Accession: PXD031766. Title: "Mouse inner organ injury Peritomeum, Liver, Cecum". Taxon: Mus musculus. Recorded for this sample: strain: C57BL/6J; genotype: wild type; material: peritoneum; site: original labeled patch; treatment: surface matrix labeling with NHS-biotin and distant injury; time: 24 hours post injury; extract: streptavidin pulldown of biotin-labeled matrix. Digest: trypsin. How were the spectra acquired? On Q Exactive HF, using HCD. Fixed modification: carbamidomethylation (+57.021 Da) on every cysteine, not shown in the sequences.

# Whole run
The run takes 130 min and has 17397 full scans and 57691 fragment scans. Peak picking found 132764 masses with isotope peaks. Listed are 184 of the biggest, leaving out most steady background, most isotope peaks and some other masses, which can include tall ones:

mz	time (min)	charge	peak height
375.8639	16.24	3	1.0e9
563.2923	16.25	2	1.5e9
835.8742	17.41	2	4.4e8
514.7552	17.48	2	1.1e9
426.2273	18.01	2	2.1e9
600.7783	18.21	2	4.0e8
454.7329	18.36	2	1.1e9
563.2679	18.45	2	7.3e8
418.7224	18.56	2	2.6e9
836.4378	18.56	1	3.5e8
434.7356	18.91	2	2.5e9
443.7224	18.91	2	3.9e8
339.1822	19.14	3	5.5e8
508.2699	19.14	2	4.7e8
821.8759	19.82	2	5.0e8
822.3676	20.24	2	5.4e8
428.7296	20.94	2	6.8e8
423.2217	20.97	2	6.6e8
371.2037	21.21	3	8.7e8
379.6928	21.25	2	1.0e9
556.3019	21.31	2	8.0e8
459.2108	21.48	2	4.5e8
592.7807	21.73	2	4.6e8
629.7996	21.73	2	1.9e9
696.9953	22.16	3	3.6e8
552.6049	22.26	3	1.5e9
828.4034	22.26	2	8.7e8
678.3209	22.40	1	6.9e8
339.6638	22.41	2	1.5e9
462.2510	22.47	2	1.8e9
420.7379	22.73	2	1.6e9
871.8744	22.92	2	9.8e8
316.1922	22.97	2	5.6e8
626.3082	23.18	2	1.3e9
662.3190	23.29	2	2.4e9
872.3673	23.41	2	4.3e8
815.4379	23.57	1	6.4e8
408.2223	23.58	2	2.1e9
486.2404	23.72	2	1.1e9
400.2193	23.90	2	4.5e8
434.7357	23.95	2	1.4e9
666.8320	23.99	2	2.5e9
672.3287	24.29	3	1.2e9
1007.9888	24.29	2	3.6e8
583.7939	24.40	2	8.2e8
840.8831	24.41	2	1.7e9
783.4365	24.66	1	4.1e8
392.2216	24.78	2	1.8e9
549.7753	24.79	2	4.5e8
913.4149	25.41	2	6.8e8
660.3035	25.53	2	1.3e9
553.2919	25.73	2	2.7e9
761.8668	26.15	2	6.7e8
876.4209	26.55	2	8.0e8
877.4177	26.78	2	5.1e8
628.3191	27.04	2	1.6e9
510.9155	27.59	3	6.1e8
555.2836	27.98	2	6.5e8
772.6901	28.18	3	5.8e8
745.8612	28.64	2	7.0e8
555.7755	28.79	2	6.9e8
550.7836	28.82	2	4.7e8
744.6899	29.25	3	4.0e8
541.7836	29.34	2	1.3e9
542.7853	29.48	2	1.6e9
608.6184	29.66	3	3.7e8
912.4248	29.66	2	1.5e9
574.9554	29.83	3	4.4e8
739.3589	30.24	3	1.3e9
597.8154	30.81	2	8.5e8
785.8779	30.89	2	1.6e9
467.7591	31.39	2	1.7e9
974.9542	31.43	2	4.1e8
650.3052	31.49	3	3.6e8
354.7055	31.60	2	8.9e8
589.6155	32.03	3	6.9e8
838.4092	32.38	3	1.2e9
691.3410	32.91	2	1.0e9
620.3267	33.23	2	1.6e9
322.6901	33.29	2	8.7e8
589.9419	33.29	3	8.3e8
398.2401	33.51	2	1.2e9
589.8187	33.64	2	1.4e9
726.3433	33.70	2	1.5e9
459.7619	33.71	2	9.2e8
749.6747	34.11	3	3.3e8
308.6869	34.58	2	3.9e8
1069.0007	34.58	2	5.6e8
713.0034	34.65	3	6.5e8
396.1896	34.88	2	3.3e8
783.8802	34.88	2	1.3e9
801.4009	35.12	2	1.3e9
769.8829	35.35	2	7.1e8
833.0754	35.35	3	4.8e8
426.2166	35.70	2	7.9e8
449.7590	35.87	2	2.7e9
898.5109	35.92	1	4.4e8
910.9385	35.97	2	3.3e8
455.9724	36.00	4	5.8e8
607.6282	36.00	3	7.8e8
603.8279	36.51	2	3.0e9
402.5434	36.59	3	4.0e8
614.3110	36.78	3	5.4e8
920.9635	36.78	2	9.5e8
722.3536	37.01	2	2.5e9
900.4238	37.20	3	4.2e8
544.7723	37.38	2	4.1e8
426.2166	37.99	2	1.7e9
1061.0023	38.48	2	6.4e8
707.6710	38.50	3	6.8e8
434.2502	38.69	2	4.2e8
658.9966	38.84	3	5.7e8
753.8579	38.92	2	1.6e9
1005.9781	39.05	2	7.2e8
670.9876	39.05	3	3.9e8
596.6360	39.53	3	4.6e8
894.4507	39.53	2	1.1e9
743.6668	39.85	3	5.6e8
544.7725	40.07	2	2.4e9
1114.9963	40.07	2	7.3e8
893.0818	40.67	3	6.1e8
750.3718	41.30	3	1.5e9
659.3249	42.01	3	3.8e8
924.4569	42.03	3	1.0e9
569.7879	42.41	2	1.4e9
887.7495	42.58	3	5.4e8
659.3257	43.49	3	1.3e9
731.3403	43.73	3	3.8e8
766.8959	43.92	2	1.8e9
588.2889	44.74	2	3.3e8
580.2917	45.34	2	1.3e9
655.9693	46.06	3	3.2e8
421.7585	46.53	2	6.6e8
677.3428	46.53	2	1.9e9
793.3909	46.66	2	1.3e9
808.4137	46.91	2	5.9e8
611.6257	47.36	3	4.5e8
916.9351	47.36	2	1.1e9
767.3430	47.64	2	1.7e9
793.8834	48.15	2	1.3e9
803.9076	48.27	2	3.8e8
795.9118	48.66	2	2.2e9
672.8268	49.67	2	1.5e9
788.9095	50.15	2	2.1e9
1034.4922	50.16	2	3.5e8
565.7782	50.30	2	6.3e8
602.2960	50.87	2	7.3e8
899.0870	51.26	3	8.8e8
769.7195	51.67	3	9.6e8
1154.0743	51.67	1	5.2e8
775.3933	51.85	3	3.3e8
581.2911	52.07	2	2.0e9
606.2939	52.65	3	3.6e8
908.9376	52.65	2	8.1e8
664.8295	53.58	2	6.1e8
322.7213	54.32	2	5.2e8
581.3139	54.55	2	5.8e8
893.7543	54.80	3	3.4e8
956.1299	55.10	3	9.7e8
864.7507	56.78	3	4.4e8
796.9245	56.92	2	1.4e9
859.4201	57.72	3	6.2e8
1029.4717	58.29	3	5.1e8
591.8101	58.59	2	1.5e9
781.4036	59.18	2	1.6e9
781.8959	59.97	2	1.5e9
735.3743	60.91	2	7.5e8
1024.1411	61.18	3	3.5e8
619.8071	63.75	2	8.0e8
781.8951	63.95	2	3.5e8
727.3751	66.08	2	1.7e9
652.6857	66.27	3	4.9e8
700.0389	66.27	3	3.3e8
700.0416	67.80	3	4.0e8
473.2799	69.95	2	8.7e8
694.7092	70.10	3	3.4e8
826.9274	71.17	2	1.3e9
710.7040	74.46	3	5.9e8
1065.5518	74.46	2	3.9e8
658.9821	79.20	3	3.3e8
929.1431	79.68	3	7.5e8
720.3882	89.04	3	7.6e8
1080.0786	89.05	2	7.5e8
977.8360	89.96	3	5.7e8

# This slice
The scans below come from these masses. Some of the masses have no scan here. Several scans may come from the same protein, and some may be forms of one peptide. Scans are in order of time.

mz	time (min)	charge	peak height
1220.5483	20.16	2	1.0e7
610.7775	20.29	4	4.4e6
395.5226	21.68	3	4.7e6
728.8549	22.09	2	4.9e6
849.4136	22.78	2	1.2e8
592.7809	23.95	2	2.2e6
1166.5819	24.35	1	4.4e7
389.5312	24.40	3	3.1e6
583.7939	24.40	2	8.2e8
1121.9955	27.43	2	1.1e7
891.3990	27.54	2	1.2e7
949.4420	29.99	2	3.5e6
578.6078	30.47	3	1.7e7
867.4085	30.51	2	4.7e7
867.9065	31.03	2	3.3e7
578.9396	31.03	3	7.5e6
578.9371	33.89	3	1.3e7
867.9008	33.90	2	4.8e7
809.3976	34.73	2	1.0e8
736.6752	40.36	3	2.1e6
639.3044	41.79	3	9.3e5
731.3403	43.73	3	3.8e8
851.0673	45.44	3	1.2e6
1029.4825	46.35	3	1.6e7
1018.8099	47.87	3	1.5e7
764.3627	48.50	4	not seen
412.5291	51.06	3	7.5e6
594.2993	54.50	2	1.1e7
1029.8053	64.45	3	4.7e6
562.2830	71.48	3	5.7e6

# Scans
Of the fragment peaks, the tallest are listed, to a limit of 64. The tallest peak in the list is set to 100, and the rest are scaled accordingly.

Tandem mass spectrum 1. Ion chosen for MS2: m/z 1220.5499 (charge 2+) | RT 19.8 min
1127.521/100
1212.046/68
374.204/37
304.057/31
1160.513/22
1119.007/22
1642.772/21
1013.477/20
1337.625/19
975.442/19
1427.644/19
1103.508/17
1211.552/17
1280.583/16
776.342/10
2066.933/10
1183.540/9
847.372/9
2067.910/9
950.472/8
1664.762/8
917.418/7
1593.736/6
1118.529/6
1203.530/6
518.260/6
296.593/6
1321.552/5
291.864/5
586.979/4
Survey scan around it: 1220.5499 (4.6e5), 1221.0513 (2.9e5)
Assignment: GEP(ox)GPQGHAGAQGPP(ox)GPP(ox)GNNGSP(ox)GGK [outside chance]
Protein: Collagen alpha-1(III) chain (Col3a1, P08121), if the peptide is right
Identified fragments: 374.204 -> y4, 518.260 -> y6, 776.342 -> b8, 847.372 -> b9, 975.442 -> b11, 1013.477 -> y11, 1103.508 -> b12, 1118.529 -> y25-18^2, 1119.007 -> y25-17^2, 1127.521 -> y25^2, 1160.513 -> b13, 1183.540 -> y13, 1211.552 -> parent-18^2, 1212.046 -> parent-17^2, 1280.583 -> y14, 1337.625 -> y15, 1427.644 -> b16, 1593.736 -> y18, 1664.762 -> y19, 2066.933 -> y23-17

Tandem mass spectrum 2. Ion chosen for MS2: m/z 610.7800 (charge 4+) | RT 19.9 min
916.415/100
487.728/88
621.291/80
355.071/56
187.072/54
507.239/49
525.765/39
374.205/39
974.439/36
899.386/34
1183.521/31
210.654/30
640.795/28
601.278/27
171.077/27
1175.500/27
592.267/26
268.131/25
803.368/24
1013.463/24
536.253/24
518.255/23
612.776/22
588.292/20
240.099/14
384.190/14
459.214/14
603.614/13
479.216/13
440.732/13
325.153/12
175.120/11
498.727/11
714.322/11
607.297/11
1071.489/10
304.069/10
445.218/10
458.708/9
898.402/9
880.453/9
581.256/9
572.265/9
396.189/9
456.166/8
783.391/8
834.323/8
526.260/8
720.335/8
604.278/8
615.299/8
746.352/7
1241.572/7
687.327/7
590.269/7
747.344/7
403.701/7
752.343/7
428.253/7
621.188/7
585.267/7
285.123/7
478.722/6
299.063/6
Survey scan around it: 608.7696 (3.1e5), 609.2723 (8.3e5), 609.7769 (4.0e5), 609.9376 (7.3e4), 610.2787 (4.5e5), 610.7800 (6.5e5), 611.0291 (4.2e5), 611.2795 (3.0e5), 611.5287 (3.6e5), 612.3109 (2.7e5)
Assignment: GEP(ox)GPQGHAGAQGPP(ox)GPP(ox)GNNGSP(ox)GGK [outside chance]
Protein: Collagen alpha-1(III) chain (Col3a1, P08121), if the peptide is right
Identified fragments: 171.077 -> internal P(ox)G, 187.072 -> b2, 268.131 -> internal P(ox)GP, 325.153 -> internal GPP(ox)G, 374.205 -> y4, 396.189 -> internal P(ox)GPQ, 458.708 -> y10^2, 479.216 -> b11-18^2, 498.727 -> y11-17^2, 507.239 -> y11^2, 518.255 -> y6, 590.269 -> internal P(ox)GPQGH, 592.267 -> y13^2, 601.278 -> y20^3, 640.795 -> y14^2, 714.322 -> b16^2, 746.352 -> y8, 803.368 -> y9, 898.402 -> y10-18, 899.386 -> y10-17, 916.415 -> y10, 1013.463 -> y11, 1183.521 -> y13

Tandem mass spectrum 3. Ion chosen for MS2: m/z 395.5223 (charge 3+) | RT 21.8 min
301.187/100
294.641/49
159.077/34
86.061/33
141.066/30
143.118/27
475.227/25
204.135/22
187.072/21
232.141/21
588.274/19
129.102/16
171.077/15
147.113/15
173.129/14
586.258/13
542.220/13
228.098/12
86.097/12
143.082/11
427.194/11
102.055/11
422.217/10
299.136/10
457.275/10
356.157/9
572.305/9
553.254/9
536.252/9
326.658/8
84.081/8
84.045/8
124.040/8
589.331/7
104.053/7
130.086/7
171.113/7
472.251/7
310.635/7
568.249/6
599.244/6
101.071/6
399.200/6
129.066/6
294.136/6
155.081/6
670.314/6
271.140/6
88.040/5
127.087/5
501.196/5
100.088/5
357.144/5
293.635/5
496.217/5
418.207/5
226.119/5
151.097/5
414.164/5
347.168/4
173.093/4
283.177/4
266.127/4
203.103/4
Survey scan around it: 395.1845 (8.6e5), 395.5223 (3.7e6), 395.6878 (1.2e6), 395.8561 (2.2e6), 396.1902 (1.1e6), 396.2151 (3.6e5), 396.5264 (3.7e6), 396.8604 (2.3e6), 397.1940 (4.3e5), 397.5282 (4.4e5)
Assignment: GEP(ox)GGAGADGVPGK [favoured]
Protein: Collagen alpha-1(III) chain (Col3a1, P08121), if the peptide is right
Identified fragments: 84.045 -> imm E-18, 84.081 -> imm K-17, 88.040 -> imm D, 102.055 -> imm E, 129.102 -> y1-18, 130.086 -> y1-17, 147.113 -> y1, 151.097 -> y3^2, 159.077 -> a2, 187.072 -> b2, 204.135 -> y2, 228.098 -> internal P(ox)GG, 283.177 -> y3-18, 299.136 -> internal P(ox)GGA, 301.187 -> y3, 356.157 -> internal P(ox)GGAG, 357.144 -> b4, 414.164 -> b5, 427.194 -> internal P(ox)GGAGA, 457.275 -> y5, 542.220 -> b7, 572.305 -> y6

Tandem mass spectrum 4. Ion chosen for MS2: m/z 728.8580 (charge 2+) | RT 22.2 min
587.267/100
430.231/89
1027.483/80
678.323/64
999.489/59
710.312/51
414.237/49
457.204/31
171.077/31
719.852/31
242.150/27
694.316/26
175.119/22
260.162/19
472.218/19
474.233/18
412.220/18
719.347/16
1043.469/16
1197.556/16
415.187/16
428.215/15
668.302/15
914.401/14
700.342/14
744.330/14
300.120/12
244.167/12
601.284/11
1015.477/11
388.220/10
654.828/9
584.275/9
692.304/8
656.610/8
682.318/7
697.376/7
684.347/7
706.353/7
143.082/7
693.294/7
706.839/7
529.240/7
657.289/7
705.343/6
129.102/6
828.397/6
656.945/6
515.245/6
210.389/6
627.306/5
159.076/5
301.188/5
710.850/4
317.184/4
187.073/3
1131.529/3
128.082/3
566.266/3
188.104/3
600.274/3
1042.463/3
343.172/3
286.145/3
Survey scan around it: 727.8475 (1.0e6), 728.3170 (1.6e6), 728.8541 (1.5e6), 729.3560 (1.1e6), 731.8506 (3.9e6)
Assignment: GERGEAGSP(ox)GIP(ox)GP(ox)K [favoured]
Protein: Collagen alpha-1(III) chain (Col3a1, P08121), if the peptide is right
Identified fragments: 129.102 -> y1-18, 159.076 -> a2, 187.073 -> b2, 242.150 -> y2-18, 260.162 -> y2, 317.184 -> y3, 343.172 -> b3, 412.220 -> y4-18, 430.231 -> y4, 472.218 -> internal ERGE, 529.240 -> b5, 600.274 -> b6, 627.306 -> y13-17^2, 657.289 -> b7, 700.342 -> y14^2, 719.852 -> parent-18^2, 744.330 -> b8, 914.401 -> b10, 999.489 -> a11, 1027.483 -> b11, 1197.556 -> b13

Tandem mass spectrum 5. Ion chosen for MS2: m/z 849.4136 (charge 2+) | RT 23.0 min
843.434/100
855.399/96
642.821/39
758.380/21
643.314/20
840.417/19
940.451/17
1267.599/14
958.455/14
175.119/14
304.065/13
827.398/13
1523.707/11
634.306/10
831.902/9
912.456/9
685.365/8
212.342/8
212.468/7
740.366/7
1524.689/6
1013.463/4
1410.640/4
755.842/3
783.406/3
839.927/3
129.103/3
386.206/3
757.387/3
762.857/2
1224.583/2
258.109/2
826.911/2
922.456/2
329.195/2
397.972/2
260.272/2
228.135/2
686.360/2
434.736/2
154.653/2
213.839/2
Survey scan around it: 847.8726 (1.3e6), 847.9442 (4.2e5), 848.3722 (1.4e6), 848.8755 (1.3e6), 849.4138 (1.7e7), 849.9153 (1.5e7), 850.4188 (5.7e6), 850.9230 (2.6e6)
Assignment: GVAGEP(ox)GRDGTP(ox)GGP(ox)GIR [uncertain]
Protein: Collagen alpha-1(III) chain (Col3a1, P08121), if the peptide is right
Identified fragments: 129.103 -> a2, 175.119 -> y1, 228.135 -> b3, 258.109 -> internal AGE, 634.306 -> y13-17^2, 642.821 -> y13^2, 685.365 -> y7, 740.366 -> b8, 762.857 -> y16-17^2, 827.398 -> a9, 840.417 -> parent-18^2, 843.434 -> y9, 855.399 -> b9, 940.451 -> y10-18, 958.455 -> y10, 1013.463 -> b11, 1267.599 -> y13-17, 1410.640 -> b16, 1523.707 -> b17

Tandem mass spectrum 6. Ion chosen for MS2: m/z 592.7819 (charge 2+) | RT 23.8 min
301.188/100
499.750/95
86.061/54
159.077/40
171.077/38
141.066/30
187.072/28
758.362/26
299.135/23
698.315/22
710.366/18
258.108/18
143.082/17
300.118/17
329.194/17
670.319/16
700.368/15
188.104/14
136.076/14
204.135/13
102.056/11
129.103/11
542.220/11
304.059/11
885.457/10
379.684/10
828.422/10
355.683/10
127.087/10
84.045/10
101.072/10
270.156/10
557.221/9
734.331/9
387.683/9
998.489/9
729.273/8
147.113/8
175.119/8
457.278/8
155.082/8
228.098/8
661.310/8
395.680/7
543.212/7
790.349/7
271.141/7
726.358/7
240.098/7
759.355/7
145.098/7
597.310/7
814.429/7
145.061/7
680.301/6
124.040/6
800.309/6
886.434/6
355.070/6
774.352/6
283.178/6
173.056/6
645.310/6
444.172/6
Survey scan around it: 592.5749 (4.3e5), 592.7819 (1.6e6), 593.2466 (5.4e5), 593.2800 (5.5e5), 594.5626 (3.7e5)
Assignment: GEP(ox)GGAGADGVPGK [probable]
Protein: Collagen alpha-1(III) chain (Col3a1, P08121)
Identified fragments: 84.045 -> imm E-18, 102.056 -> imm E, 129.103 -> y1-18, 147.113 -> y1, 159.077 -> a2, 187.072 -> b2, 204.135 -> y2, 228.098 -> internal P(ox)GG, 283.178 -> y3-18, 299.135 -> internal P(ox)GGA, 300.118 -> b3, 301.188 -> y3, 457.278 -> y5, 499.750 -> y12^2, 542.220 -> b7, 700.368 -> y8, 828.422 -> y10, 998.489 -> y12

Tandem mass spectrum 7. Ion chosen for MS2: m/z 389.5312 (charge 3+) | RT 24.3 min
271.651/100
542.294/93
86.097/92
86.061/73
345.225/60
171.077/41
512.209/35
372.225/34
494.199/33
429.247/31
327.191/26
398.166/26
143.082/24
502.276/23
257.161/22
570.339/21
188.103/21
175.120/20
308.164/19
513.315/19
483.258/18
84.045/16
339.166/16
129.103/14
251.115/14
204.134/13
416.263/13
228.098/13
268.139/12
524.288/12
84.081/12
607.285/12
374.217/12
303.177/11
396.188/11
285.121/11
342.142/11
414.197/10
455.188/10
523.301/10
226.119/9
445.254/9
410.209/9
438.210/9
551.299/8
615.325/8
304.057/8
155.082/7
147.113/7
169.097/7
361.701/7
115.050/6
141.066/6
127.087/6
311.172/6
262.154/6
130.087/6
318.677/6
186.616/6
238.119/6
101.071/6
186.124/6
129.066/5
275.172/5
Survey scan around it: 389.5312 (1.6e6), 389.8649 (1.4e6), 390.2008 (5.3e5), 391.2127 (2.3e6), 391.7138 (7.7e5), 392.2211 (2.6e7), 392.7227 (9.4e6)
Assignment: GGP(ox)GGP(ox)GLP(ox)GPAGK [probable]
Protein: Collagen alpha-1(III) chain (Col3a1, P08121)
Identified fragments: 84.081 -> imm K-17, 86.097 -> imm L/I, 101.071 -> internal AG-28, 115.050 -> b2, 127.087 -> internal GP-28, 129.066 -> internal AG, 129.103 -> y1-18, 130.087 -> y1-17, 143.082 -> internal GP(ox)-28, 147.113 -> y1, 155.082 -> internal GP, 169.097 -> internal PA, 171.077 -> internal GP(ox), 186.124 -> y2-18, 186.616 -> y4^2, 204.134 -> y2, 226.119 -> internal GPA, 228.098 -> b3, 257.161 -> y3-18, 271.651 -> y6^2, 275.172 -> y3, 285.121 -> b4, 339.166 -> internal P(ox)GPA, 342.142 -> b5, 372.225 -> y4, 396.188 -> internal P(ox)GPAG, 398.166 -> internal P(ox)GGP(ox)G, 429.247 -> y5, 455.188 -> b6, 494.199 -> b7-18, 512.209 -> b7, 542.294 -> y6, 607.285 -> b8-18

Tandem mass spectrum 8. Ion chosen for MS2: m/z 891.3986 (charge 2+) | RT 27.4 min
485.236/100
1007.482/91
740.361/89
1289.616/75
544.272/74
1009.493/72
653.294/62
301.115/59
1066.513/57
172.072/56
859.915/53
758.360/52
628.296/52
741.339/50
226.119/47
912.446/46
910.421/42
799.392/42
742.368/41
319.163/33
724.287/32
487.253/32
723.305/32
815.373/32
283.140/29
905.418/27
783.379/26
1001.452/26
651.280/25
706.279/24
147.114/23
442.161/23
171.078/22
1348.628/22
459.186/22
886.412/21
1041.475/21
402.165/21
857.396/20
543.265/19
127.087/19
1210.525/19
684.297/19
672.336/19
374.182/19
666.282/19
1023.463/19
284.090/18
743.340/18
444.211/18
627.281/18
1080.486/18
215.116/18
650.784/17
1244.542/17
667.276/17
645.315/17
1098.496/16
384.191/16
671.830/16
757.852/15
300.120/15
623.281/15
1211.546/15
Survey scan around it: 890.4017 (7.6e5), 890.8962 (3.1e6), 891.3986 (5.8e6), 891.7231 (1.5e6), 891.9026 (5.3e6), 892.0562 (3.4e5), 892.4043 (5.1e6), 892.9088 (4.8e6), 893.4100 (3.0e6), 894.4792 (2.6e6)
Assignment: NGETGPQGP(ox)P(ox)GP(ox)TGPAGDK [favoured]
Protein: Collagen alpha-1(III) chain (Col3a1, P08121), if the peptide is right
Identified fragments: 147.114 -> y1, 171.078 -> internal GP(ox), 172.072 -> b2, 226.119 -> internal PQ, 283.140 -> internal GPQ, 284.090 -> b3-17, 301.115 -> b3, 319.163 -> y3, 384.191 -> internal TGPQ, 402.165 -> b4, 442.161 -> b5-17, 459.186 -> b5, 487.253 -> y5, 544.272 -> y6, 628.296 -> y7-17, 645.315 -> y7, 666.282 -> b7-18, 667.276 -> b7-17, 684.297 -> b7, 723.305 -> b8-18, 724.287 -> b8-17, 740.361 -> y8-18, 741.339 -> y16^2, 758.360 -> y8, 910.421 -> y10-18, 1023.463 -> y11-18, 1041.475 -> y11, 1080.486 -> y12-18, 1098.496 -> y12

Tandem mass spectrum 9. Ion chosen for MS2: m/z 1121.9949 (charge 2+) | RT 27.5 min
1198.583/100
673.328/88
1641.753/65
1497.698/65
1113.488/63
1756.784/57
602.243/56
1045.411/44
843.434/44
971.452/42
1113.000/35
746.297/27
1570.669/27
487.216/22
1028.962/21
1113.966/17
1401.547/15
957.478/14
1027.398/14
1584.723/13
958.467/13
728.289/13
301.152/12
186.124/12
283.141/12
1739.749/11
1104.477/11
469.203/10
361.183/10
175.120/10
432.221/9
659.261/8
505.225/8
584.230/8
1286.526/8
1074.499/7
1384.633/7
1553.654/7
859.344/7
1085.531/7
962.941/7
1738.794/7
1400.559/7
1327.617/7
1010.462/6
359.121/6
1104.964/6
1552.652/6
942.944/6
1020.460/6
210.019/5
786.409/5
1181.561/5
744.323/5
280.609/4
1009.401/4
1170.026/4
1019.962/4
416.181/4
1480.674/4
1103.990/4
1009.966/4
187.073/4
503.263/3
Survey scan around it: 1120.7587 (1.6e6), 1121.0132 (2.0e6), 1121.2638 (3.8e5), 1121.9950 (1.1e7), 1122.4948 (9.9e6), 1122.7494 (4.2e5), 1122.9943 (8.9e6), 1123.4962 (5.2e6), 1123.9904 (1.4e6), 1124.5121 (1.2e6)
Assignment: GEDGKDGSP(ox)GEP(ox)GANGLP(ox)GAAGER [favoured]
Protein: Collagen alpha-1(III) chain (Col3a1, P08121), if the peptide is right
Identified fragments: 175.120 -> y1, 186.124 -> internal GK, 187.073 -> b2, 301.152 -> internal DGK, 359.121 -> b4, 361.183 -> y3, 416.181 -> internal DGKD, 432.221 -> y4, 469.203 -> b5-18, 487.216 -> b5, 503.263 -> y5, 584.230 -> b6-18, 602.243 -> b6, 659.261 -> b7, 673.328 -> y7, 728.289 -> b8-18, 746.297 -> b8, 786.409 -> y8, 843.434 -> y9, 859.344 -> b9, 942.944 -> y20^2, 957.478 -> y10, 962.941 -> y21-17^2, 971.452 -> y21^2, 1019.962 -> y22-18^2, 1020.460 -> y22-17^2, 1027.398 -> b11-18, 1028.962 -> y22^2, 1045.411 -> b11, 1085.531 -> y12, 1113.000 -> parent-18^2, 1113.488 -> parent-17^2, 1181.561 -> y13-17, 1198.583 -> y13, 1286.526 -> b14, 1327.617 -> y14, 1400.559 -> b15, 1480.674 -> y16-17, 1497.698 -> y16, 1552.652 -> b17-18, 1553.654 -> b17-17, 1570.669 -> b17, 1584.723 -> y17, 1641.753 -> y18, 1739.749 -> y19-17, 1756.784 -> y19

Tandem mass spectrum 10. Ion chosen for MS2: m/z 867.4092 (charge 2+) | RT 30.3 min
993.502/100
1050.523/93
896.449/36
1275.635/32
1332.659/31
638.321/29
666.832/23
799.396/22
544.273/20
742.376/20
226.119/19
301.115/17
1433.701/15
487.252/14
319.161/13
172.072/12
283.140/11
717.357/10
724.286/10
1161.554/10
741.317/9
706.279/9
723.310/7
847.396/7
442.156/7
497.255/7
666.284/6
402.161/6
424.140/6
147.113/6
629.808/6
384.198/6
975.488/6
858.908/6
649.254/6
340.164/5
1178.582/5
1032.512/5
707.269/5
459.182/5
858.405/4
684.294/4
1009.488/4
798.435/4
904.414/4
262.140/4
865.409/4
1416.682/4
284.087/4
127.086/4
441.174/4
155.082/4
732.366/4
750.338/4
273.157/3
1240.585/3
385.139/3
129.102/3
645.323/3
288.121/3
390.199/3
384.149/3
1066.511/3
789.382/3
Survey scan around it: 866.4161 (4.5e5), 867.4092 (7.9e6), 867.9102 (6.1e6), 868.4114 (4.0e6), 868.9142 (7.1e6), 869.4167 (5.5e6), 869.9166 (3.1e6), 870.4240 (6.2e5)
Assignment: NGETGPQGPPGPTGPAGDK [secure]
Protein: Collagen alpha-1(III) chain (Col3a1, P08121)
Identified fragments: 127.086 -> internal GP-28, 129.102 -> y1-18, 147.113 -> y1, 155.082 -> internal GP, 172.072 -> b2, 226.119 -> internal PQ, 262.140 -> y2, 283.140 -> internal GPQ, 284.087 -> b3-17, 288.121 -> internal GET, 301.115 -> b3, 319.161 -> y3, 340.164 -> internal GPQG, 384.149 -> b4-18, 385.139 -> b4-17, 390.199 -> y4, 402.161 -> b4, 441.174 -> b5-18, 442.156 -> b5-17, 459.182 -> b5, 487.252 -> y5, 497.255 -> y11^2, 544.273 -> y6, 629.808 -> y14-17^2, 638.321 -> y14^2, 645.323 -> y7, 666.284 -> b7-18, 666.832 -> y15^2, 684.294 -> b7, 717.357 -> y16^2, 723.310 -> b8-18, 724.286 -> b8-17, 741.317 -> b8, 742.376 -> y8, 799.396 -> y9, 858.405 -> parent-18^2, 858.908 -> parent-18^2 13C, 896.449 -> y10, 975.488 -> y11-18, 993.502 -> y11, 1032.512 -> y12-18, 1050.523 -> y12, 1161.554 -> y13-17, 1178.582 -> y13, 1275.635 -> y14, 1332.659 -> y15, 1416.682 -> y16-17, 1433.701 -> y16

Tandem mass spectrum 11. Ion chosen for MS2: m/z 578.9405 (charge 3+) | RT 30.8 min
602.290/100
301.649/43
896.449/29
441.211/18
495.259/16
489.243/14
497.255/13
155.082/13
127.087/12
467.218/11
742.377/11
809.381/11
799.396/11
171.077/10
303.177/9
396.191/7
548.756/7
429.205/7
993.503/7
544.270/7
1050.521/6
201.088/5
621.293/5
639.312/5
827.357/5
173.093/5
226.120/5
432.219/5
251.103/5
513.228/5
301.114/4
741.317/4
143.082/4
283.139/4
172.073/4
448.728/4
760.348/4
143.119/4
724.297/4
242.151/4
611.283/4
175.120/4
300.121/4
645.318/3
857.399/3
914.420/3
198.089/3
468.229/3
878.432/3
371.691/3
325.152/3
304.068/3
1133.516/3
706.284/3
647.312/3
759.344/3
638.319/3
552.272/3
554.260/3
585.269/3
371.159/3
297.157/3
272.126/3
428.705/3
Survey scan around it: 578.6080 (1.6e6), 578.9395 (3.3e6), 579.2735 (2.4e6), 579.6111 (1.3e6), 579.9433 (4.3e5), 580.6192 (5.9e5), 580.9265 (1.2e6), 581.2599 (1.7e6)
Assignment: NGETGPQGPPGPTGPAGDK as its M+1 isotope [secure]
Protein: Collagen alpha-1(III) chain (Col3a1, P08121)
Identified fragments: 172.073 -> b2, 226.120 -> internal GPA, 283.139 -> internal GPQ, 301.114 -> b3, 371.691 -> y8^2, 448.728 -> y10^2, 497.255 -> y11^2, 544.270 -> y6, 638.319 -> y14^2, 645.318 -> y7, 724.297 -> b8-17, 741.317 -> b8, 742.377 -> y8, 799.396 -> y9, 878.432 -> y10-18, 896.449 -> y10, 993.503 -> y11, 1050.521 -> y12

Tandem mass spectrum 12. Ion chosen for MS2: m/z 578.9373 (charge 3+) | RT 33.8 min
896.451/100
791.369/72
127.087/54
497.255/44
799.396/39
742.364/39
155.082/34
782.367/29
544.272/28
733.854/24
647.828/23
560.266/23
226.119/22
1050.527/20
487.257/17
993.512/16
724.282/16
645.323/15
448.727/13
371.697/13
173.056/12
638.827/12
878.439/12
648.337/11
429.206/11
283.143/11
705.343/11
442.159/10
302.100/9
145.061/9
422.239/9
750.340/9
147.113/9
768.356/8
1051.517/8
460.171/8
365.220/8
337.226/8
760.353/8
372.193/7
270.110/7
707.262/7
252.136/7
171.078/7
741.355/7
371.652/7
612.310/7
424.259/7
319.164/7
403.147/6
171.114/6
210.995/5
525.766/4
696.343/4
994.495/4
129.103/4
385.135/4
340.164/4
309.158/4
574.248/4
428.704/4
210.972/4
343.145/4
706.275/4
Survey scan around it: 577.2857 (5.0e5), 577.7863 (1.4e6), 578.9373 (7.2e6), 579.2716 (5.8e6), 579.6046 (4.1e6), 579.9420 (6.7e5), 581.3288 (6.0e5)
Compared with scan 10, this peptide measures about 0.99 Da heavier. The peaks in common include scan 10's y6, y7, y8, y9, y10, y11, y11^2 and y12. Shifted by that mass: that scan's b2 to 173.056, b3 to 302.100, b4 to 403.147, b5 to 460.171.
Assignment: N(deam)GETGPQGPPGPTGPAGDK [probable]
Protein: Collagen alpha-1(III) chain (Col3a1, P08121)
Identified fragments: 127.087 -> internal GP-28, 129.103 -> y1-18, 145.061 -> a2, 147.113 -> y1, 155.082 -> internal GP, 173.056 -> b2, 226.119 -> internal PQ, 252.136 -> internal GPP, 283.143 -> internal GPQ, 302.100 -> b3, 309.158 -> internal GPPG, 319.164 -> y3, 340.164 -> internal GPQG, 371.697 -> y8^2, 372.193 -> y4-18, 385.135 -> b4-18, 403.147 -> b4, 442.159 -> b5-18, 448.727 -> y10^2, 460.171 -> b5, 487.257 -> y5, 497.255 -> y11^2, 525.766 -> y12^2, 544.272 -> y6, 645.323 -> y7, 724.282 -> b8-18, 742.364 -> y8, 782.367 -> y9-17, 799.396 -> y9, 878.439 -> y10-18, 896.451 -> y10, 993.512 -> y11, 1050.527 -> y12

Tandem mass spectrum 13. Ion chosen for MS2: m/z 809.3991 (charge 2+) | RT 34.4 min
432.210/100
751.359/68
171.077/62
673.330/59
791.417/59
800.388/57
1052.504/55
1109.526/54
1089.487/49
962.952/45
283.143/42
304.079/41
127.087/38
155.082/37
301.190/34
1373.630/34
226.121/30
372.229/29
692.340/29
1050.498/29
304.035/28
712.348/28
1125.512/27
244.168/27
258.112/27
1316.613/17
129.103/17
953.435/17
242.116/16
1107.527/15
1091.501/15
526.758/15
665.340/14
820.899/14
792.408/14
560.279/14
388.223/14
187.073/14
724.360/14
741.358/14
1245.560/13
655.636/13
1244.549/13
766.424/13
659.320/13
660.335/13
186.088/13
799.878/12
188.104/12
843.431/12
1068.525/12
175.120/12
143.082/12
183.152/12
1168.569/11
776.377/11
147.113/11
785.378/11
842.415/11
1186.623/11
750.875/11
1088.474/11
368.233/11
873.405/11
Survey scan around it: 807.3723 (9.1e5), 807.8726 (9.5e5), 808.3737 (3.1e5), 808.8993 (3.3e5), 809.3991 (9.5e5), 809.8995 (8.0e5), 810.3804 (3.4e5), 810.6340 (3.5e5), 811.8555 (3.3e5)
Assignment: GP(ox)AGPIGPP(ox)GPAGQP(ox)GDK [uncertain]; alternatively GPAGP(ox)IGPP(ox)GPAGQP(ox)GDK [outside chance]
Protein: Collagen alpha-1(III) chain (Col3a1, P08121), if the peptide is right
Identified fragments, taking the likeliest candidate: 129.103 -> y1-18, 143.082 -> a2, 147.113 -> y1, 171.077 -> b2, 226.121 -> internal AGP, 242.116 -> b3, 283.143 -> internal GPAG, 432.210 -> y4, 526.758 -> y11^2, 660.335 -> y14^2, 724.360 -> y16^2, 785.378 -> y8, 800.388 -> parent-18^2, 1052.504 -> y11, 1109.526 -> y12, 1168.569 -> b14-18

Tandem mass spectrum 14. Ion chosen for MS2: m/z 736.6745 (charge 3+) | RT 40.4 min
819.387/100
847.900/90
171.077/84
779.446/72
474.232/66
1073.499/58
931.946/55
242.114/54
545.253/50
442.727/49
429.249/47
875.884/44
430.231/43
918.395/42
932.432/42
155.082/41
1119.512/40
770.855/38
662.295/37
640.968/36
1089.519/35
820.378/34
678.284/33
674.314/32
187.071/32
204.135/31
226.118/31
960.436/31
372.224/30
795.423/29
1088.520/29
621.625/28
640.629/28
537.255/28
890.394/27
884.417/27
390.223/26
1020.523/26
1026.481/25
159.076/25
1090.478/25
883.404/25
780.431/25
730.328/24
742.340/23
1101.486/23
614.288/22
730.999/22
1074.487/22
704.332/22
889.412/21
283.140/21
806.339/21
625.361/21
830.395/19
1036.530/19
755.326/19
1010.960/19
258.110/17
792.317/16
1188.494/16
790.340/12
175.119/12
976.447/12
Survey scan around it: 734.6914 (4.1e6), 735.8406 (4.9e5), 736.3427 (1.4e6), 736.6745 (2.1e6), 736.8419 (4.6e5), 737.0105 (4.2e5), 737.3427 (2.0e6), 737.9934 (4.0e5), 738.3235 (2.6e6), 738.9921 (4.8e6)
Assignment: GPAGPP(ox)GP(ox)P(ox)GASGSP(ox)GLQGMP(ox)GER [outside chance]; alternatively GPAGP(ox)P(ox)GPP(ox)GASGSP(ox)GLQGMP(ox)GER [outside chance]; alternatively GPAGPP(ox)GPP(ox)GASGSP(ox)GLQGM(ox)P(ox)GER [outside chance]
Protein: Collagen alpha-1(III) chain (Col3a1, P08121), if the peptide is right
Identified fragments, taking the likeliest candidate: 155.082 -> b2, 175.119 -> y1, 226.118 -> b3, 283.140 -> b4, 474.232 -> y4, 537.255 -> y10^2, 662.295 -> y6, 730.999 -> parent-17^3, 790.340 -> y7, 1073.499 -> y10

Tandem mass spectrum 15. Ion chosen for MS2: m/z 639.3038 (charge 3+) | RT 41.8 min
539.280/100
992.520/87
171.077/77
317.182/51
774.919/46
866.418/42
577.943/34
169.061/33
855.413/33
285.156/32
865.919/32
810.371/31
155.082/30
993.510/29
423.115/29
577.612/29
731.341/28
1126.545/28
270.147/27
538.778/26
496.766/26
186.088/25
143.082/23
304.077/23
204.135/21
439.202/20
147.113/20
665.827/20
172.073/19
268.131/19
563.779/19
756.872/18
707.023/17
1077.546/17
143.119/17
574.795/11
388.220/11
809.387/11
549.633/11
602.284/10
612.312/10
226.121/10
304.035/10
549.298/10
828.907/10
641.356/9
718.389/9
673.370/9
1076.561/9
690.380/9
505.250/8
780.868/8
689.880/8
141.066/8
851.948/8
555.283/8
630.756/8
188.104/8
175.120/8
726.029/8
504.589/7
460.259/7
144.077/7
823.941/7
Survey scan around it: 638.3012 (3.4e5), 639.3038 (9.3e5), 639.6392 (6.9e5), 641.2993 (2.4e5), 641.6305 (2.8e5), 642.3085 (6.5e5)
Assignment: GQP(ox)GVMGFP(ox)GPKGNDGAP(ox)GK [favoured]
Protein: Collagen alpha-1(III) chain (Col3a1, P08121), if the peptide is right
Identified fragments: 147.113 -> y1, 169.061 -> b2-17, 186.088 -> b2, 204.135 -> y2, 268.131 -> internal P(ox)GP, 270.147 -> internal P(ox)GV, 317.182 -> y3, 388.220 -> y4, 563.779 -> y12^2, 577.612 -> y18^3, 577.943 -> y18^3 13C, 665.827 -> y14^2, 731.341 -> y8, 780.868 -> y16^2, 809.387 -> y17^2, 865.919 -> y18^2, 866.418 -> y18^2 13C, 1126.545 -> y12

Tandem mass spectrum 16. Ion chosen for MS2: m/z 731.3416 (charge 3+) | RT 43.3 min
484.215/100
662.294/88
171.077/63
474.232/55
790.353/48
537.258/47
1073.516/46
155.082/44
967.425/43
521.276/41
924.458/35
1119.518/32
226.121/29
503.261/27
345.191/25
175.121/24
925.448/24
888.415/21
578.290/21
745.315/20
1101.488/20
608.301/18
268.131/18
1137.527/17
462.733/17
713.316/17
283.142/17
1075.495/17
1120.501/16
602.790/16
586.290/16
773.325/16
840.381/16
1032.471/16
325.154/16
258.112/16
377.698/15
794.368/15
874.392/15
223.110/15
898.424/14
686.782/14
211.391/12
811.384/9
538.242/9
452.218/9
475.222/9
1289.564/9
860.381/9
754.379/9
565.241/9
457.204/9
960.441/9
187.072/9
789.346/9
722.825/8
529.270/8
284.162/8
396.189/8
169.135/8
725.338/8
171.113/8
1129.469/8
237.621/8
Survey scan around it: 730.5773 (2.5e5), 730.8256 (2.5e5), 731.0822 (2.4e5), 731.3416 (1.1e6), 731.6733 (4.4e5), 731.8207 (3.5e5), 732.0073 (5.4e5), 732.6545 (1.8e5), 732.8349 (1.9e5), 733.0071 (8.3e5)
Assignment: GPAGPP(ox)GPP(ox)GASGSP(ox)GLQGMP(ox)GER [uncertain]; alternatively GPAGP(ox)PGPP(ox)GASGSP(ox)GLQGMP(ox)GER [outside chance]; alternatively GPAGP(ox)P(ox)GPPGASGSP(ox)GLQGMP(ox)GER [outside chance]
Protein: Collagen alpha-1(III) chain (Col3a1, P08121), if the peptide is right
Identified fragments, taking the likeliest candidate: 155.082 -> b2, 171.077 -> internal P(ox)G, 171.113 -> internal GL, 175.121 -> y1, 187.072 -> internal GE, 226.121 -> b3, 237.621 -> y4^2, 268.131 -> internal GPP(ox), 283.142 -> b4, 284.162 -> internal P(ox)GL, 452.218 -> y8^2, 457.204 -> y4-17, 474.232 -> y4, 475.222 -> b6-18, 537.258 -> y10^2, 662.294 -> y6, 725.338 -> parent-18^3, 773.325 -> y7-17, 790.353 -> y7, 888.415 -> b11, 960.441 -> y9, 1032.471 -> b13, 1073.516 -> y10, 1101.488 -> b14-18, 1119.518 -> b14, 1289.564 -> b16

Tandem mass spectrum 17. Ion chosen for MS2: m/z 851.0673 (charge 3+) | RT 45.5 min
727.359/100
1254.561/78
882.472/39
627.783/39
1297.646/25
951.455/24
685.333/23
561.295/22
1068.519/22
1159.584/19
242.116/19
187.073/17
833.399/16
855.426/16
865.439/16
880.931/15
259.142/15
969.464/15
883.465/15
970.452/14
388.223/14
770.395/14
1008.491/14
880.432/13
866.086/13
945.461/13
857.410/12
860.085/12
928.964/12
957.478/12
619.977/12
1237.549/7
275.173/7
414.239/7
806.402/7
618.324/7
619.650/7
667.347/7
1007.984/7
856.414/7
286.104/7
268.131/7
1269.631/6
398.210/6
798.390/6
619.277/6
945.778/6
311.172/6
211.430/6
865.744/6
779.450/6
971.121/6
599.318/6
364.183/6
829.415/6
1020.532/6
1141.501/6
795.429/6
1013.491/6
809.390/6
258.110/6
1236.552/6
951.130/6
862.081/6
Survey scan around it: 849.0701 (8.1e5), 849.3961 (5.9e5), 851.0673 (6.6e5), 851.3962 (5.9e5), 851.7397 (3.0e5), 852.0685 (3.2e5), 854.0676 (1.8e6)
Assignment: GETGAP(ox)GLKGENGLP(ox)GDNGAP(ox)GPMGPR [outside chance]
Protein: Collagen alpha-1(III) chain (Col3a1, P08121), if the peptide is right
Identified fragments: 187.073 -> b2, 242.116 -> internal GAP(ox), 268.131 -> internal P(ox)GP, 286.104 -> internal P(ox)GD, 364.183 -> y7^2, 619.277 -> y13-17^2, 627.783 -> y13^2, 727.359 -> y7, 798.390 -> y8, 855.426 -> y9, 969.464 -> y10, 1013.491 -> b11, 1068.519 -> y22^2, 1141.501 -> y12, 1236.552 -> y13-18, 1237.549 -> y13-17, 1254.561 -> y13, 1297.646 -> b14

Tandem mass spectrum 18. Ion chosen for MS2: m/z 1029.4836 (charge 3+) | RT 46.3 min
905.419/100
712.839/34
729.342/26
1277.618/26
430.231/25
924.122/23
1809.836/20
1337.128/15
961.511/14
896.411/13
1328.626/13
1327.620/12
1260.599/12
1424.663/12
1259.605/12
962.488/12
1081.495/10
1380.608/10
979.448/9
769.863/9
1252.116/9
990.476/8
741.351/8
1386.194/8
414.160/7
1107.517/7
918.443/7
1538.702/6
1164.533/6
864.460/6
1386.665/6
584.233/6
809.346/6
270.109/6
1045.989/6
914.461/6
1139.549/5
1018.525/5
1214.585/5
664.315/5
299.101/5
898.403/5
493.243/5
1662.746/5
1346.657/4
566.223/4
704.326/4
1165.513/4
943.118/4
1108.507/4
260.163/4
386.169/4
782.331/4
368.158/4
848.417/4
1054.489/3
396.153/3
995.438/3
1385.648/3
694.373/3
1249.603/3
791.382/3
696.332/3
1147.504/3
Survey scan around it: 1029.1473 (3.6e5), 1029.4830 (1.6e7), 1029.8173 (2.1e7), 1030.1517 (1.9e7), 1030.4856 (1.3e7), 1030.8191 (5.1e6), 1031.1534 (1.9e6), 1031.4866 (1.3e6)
Assignment: GDSGPP(ox)GPQGLQGIP(ox)GTGGPP(ox)GENGKP(ox)GEP(ox)GP(ox)K [favoured]
Protein: Collagen alpha-1(III) chain (Col3a1, P08121), if the peptide is right
Identified fragments: 260.163 -> y2, 299.101 -> b4-18, 386.169 -> a5, 396.153 -> b5-18, 414.160 -> b5, 430.231 -> y4, 493.243 -> internal PP(ox)GPQ, 566.223 -> b7-18, 584.233 -> b7, 664.315 -> y13^2, 704.326 -> y14-17^2, 712.839 -> y14^2, 729.342 -> y7, 741.351 -> y15^2, 769.863 -> y16^2, 809.346 -> b9, 896.411 -> y19-18^2, 905.419 -> y19^2, 914.461 -> y9, 979.448 -> b11, 990.476 -> y21^2, 1045.989 -> y22-17^2, 1054.489 -> y22^2, 1107.517 -> b12, 1139.549 -> y24^2, 1147.504 -> b13-17, 1164.533 -> b13, 1214.585 -> y12, 1252.116 -> y26^2, 1259.605 -> b14-18, 1260.599 -> b14-17, 1277.618 -> b14, 1327.620 -> y13, 1328.626 -> y28-17^2, 1337.128 -> y28^2, 1385.648 -> b30^2, 1424.663 -> y14, 1538.702 -> y16, 1662.746 -> b19, 1809.836 -> y19

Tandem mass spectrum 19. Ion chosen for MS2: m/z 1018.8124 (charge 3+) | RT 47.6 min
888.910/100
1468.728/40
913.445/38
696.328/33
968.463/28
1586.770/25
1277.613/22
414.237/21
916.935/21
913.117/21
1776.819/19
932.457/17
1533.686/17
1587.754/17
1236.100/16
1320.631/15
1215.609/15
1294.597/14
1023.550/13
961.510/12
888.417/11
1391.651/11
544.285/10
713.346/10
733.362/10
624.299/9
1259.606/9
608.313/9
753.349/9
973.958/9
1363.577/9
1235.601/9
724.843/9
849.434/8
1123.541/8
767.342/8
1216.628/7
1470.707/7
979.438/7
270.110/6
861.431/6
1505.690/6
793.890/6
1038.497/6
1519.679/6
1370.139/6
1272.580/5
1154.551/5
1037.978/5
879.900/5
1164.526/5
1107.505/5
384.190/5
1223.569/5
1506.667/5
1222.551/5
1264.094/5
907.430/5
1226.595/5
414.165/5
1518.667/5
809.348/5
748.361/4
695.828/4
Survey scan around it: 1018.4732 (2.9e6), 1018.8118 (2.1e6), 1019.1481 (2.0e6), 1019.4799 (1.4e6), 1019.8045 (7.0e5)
Assignment: GDSGPP(ox)GPQGLQGIPGTGGPP(ox)GENGKP(ox)GEP(ox)GPK [outside chance]; alternatively GDSGPP(ox)GPQGLQGIP(ox)GTGGPPGENGKP(ox)GEP(ox)GPK [outside chance]
Protein: Collagen alpha-1(III) chain (Col3a1, P08121), if the peptide is right
Identified fragments, taking the likeliest candidate: 414.165 -> b5, 414.237 -> y4, 695.828 -> y14-18^2, 696.328 -> y7-17, 713.346 -> y7, 724.843 -> y15-17^2, 733.362 -> y15^2, 753.349 -> y16-17^2, 809.348 -> b9, 932.457 -> y30^3, 979.438 -> b11, 1038.497 -> y22^2, 1107.505 -> b12, 1123.541 -> y24^2, 1164.526 -> b13, 1236.100 -> y26^2, 1259.606 -> b14-18, 1277.613 -> b14, 1294.597 -> y13-17, 1391.651 -> y14-17, 1505.690 -> y16-17

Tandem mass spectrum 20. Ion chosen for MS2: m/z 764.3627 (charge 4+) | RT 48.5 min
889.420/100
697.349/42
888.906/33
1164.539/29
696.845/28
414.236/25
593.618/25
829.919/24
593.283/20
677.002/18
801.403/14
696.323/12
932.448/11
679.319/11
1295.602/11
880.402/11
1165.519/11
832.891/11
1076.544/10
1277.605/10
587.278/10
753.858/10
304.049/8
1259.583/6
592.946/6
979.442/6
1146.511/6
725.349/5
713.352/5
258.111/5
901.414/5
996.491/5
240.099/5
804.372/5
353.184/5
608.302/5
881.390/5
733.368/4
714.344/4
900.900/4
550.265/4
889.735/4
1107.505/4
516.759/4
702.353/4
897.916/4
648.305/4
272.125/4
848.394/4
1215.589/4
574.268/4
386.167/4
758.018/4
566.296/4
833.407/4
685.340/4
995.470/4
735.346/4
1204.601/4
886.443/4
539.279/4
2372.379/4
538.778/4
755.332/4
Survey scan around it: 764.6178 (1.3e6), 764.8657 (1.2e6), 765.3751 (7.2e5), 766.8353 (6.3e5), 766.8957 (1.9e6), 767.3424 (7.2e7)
Assignment: GDSGPP(ox)GPQGLQGIP(ox)GTGGPP(ox)GENGKPGEP(ox)GPK [outside chance]
Protein: Collagen alpha-1(III) chain (Col3a1, P08121), if the peptide is right
Identified fragments: 386.167 -> internal P(ox)GTGG, 414.236 -> y4, 593.283 -> y19^3, 593.618 -> y19^3 13C, 648.305 -> y13^2, 696.845 -> y14^2, 697.349 -> y7, 725.349 -> y15^2, 753.858 -> y16^2, 804.372 -> y17^2, 832.891 -> y18^2, 880.402 -> y19-18^2, 889.420 -> y19^2, 932.448 -> y30^3, 979.442 -> b11, 996.491 -> y10, 1107.505 -> b12, 1146.511 -> b13-18, 1164.539 -> b13, 1165.519 -> y12-17, 1259.583 -> b14-18, 1277.605 -> b14, 1295.602 -> y13

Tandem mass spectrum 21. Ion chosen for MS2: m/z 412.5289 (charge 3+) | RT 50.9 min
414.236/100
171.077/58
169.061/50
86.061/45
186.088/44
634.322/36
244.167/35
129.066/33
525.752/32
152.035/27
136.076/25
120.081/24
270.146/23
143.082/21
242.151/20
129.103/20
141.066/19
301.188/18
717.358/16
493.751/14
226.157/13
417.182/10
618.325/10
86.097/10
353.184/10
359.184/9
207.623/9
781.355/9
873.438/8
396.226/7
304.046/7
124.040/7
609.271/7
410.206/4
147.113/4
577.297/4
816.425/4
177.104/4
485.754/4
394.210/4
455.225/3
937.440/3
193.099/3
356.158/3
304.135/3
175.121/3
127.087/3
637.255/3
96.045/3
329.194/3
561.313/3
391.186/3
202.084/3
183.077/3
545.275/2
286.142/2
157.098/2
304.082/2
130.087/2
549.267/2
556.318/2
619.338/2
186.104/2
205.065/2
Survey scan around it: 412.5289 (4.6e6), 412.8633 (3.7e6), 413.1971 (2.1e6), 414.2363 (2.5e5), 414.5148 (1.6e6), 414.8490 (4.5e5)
Assignment: unknown

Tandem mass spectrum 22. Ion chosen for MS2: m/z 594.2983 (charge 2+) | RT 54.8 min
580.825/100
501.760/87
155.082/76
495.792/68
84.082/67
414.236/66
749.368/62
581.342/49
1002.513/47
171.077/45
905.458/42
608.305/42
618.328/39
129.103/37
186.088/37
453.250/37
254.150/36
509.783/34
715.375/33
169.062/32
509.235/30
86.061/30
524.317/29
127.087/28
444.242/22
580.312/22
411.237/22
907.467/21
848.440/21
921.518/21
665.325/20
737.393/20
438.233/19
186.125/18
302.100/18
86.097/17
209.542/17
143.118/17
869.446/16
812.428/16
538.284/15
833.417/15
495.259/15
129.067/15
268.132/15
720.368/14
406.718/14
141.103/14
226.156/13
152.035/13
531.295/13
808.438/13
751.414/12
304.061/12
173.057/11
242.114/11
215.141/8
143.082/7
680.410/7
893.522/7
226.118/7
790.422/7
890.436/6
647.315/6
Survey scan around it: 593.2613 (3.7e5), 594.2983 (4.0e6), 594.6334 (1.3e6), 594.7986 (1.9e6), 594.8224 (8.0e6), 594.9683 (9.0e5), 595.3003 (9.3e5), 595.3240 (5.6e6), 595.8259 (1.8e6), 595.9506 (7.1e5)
Assignment: GQPGVMGFP(ox)GPK [favoured]
Protein: Collagen alpha-1(III) chain (Col3a1, P08121) (or a close relative), if the peptide is right
Identified fragments: 84.082 -> imm K-17, 129.103 -> y1-18, 169.062 -> b2-17, 186.088 -> b2, 226.156 -> y2-18, 254.150 -> internal PGV, 268.132 -> internal P(ox)GP, 414.236 -> y4, 501.760 -> y10^2, 618.328 -> y6, 749.368 -> y7, 848.440 -> y8, 905.458 -> y9, 1002.513 -> y10

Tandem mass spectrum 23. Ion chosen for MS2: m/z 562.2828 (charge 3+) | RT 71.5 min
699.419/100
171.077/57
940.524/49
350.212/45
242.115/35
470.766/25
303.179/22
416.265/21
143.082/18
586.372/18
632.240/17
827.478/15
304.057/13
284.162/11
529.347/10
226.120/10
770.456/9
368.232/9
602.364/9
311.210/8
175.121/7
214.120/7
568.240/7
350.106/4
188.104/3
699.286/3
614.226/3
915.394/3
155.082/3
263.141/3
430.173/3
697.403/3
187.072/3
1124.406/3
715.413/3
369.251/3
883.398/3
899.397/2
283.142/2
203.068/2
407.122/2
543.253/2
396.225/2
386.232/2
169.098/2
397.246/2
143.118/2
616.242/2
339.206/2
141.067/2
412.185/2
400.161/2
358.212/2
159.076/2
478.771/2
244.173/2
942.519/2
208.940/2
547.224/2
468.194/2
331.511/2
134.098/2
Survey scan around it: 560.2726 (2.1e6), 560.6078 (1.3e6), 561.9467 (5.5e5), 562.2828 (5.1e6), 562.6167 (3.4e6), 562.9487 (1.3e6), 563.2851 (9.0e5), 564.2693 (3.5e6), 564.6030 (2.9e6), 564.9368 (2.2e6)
Assignment: no peptide assigned

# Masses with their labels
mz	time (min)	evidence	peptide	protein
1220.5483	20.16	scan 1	GEP(ox)GPQGHAGAQGPP(ox)GPP(ox)GNNGSP(ox)GGK (only a guess)	Col3a1, if the peptide is right
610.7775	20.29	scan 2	GEP(ox)GPQGHAGAQGPP(ox)GPP(ox)GNNGSP(ox)GGK (only a guess)	Col3a1, if the peptide is right
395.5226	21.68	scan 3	GEP(ox)GGAGADGVPGK (uncertain)	Col3a1, if the peptide is right
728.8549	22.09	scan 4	GERGEAGSP(ox)GIP(ox)GP(ox)K (uncertain)	Col3a1, if the peptide is right
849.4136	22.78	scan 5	GVAGEP(ox)GRDGTP(ox)GGP(ox)GIR (only a guess)	Col3a1, if the peptide is right
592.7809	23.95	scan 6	GEP(ox)GGAGADGVPGK	Col3a1
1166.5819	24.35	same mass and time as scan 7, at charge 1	GGP(ox)GGP(ox)GLP(ox)GPAGK	Col3a1
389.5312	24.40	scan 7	GGP(ox)GGP(ox)GLP(ox)GPAGK	Col3a1
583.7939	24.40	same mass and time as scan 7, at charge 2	GGP(ox)GGP(ox)GLP(ox)GPAGK	Col3a1
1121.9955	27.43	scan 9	GEDGKDGSP(ox)GEP(ox)GANGLP(ox)GAAGER (uncertain)	Col3a1, if the peptide is right
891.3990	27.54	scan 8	NGETGPQGP(ox)P(ox)GP(ox)TGPAGDK (uncertain)	Col3a1, if the peptide is right
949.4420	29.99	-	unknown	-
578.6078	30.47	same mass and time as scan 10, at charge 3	NGETGPQGPPGPTGPAGDK	Col3a1
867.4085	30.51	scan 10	NGETGPQGPPGPTGPAGDK	Col3a1
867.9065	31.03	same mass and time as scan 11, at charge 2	NGETGPQGPPGPTGPAGDK as its M+1 isotope	Col3a1
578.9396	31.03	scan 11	NGETGPQGPPGPTGPAGDK as its M+1 isotope	Col3a1
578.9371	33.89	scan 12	N(deam)GETGPQGPPGPTGPAGDK	Col3a1
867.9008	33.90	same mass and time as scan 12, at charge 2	N(deam)GETGPQGPPGPTGPAGDK	Col3a1
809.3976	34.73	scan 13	GP(ox)AGPIGPP(ox)GPAGQP(ox)GDK (only a guess)	Col3a1, if the peptide is right
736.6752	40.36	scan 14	GPAGPP(ox)GP(ox)P(ox)GASGSP(ox)GLQGMP(ox)GER (only a guess)	Col3a1, if the peptide is right
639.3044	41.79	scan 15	GQP(ox)GVMGFP(ox)GPKGNDGAP(ox)GK (uncertain)	Col3a1, if the peptide is right
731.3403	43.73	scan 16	GPAGPP(ox)GPP(ox)GASGSP(ox)GLQGMP(ox)GER (only a guess)	Col3a1, if the peptide is right
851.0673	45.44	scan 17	GETGAP(ox)GLKGENGLP(ox)GDNGAP(ox)GPMGPR (only a guess)	Col3a1, if the peptide is right
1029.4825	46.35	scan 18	GDSGPP(ox)GPQGLQGIP(ox)GTGGPP(ox)GENGKP(ox)GEP(ox)GP(ox)K (uncertain)	Col3a1, if the peptide is right
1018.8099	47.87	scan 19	GDSGPP(ox)GPQGLQGIPGTGGPP(ox)GENGKP(ox)GEP(ox)GPK (only a guess)	Col3a1, if the peptide is right
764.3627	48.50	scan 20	GDSGPP(ox)GPQGLQGIP(ox)GTGGPP(ox)GENGKPGEP(ox)GPK (only a guess)	Col3a1, if the peptide is right
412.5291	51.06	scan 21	unknown	-
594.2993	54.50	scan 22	GQPGVMGFP(ox)GPK (uncertain)	Col3a1 (or a close relative), if the peptide is right
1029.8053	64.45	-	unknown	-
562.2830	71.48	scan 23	unknown	-

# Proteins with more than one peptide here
- Scans 6, 7, 10, 11 and 12: 3 peptides of Collagen alpha-1(III) chain (Col3a1, P08121). These scans cover residues 596-628 and 743-756 of its 1464 residues. Scans 1, 2, 3, 4, 5, 8, 9, 13, 14, 15, 16, 17, 18, 19, 20 and 22 may belong here too.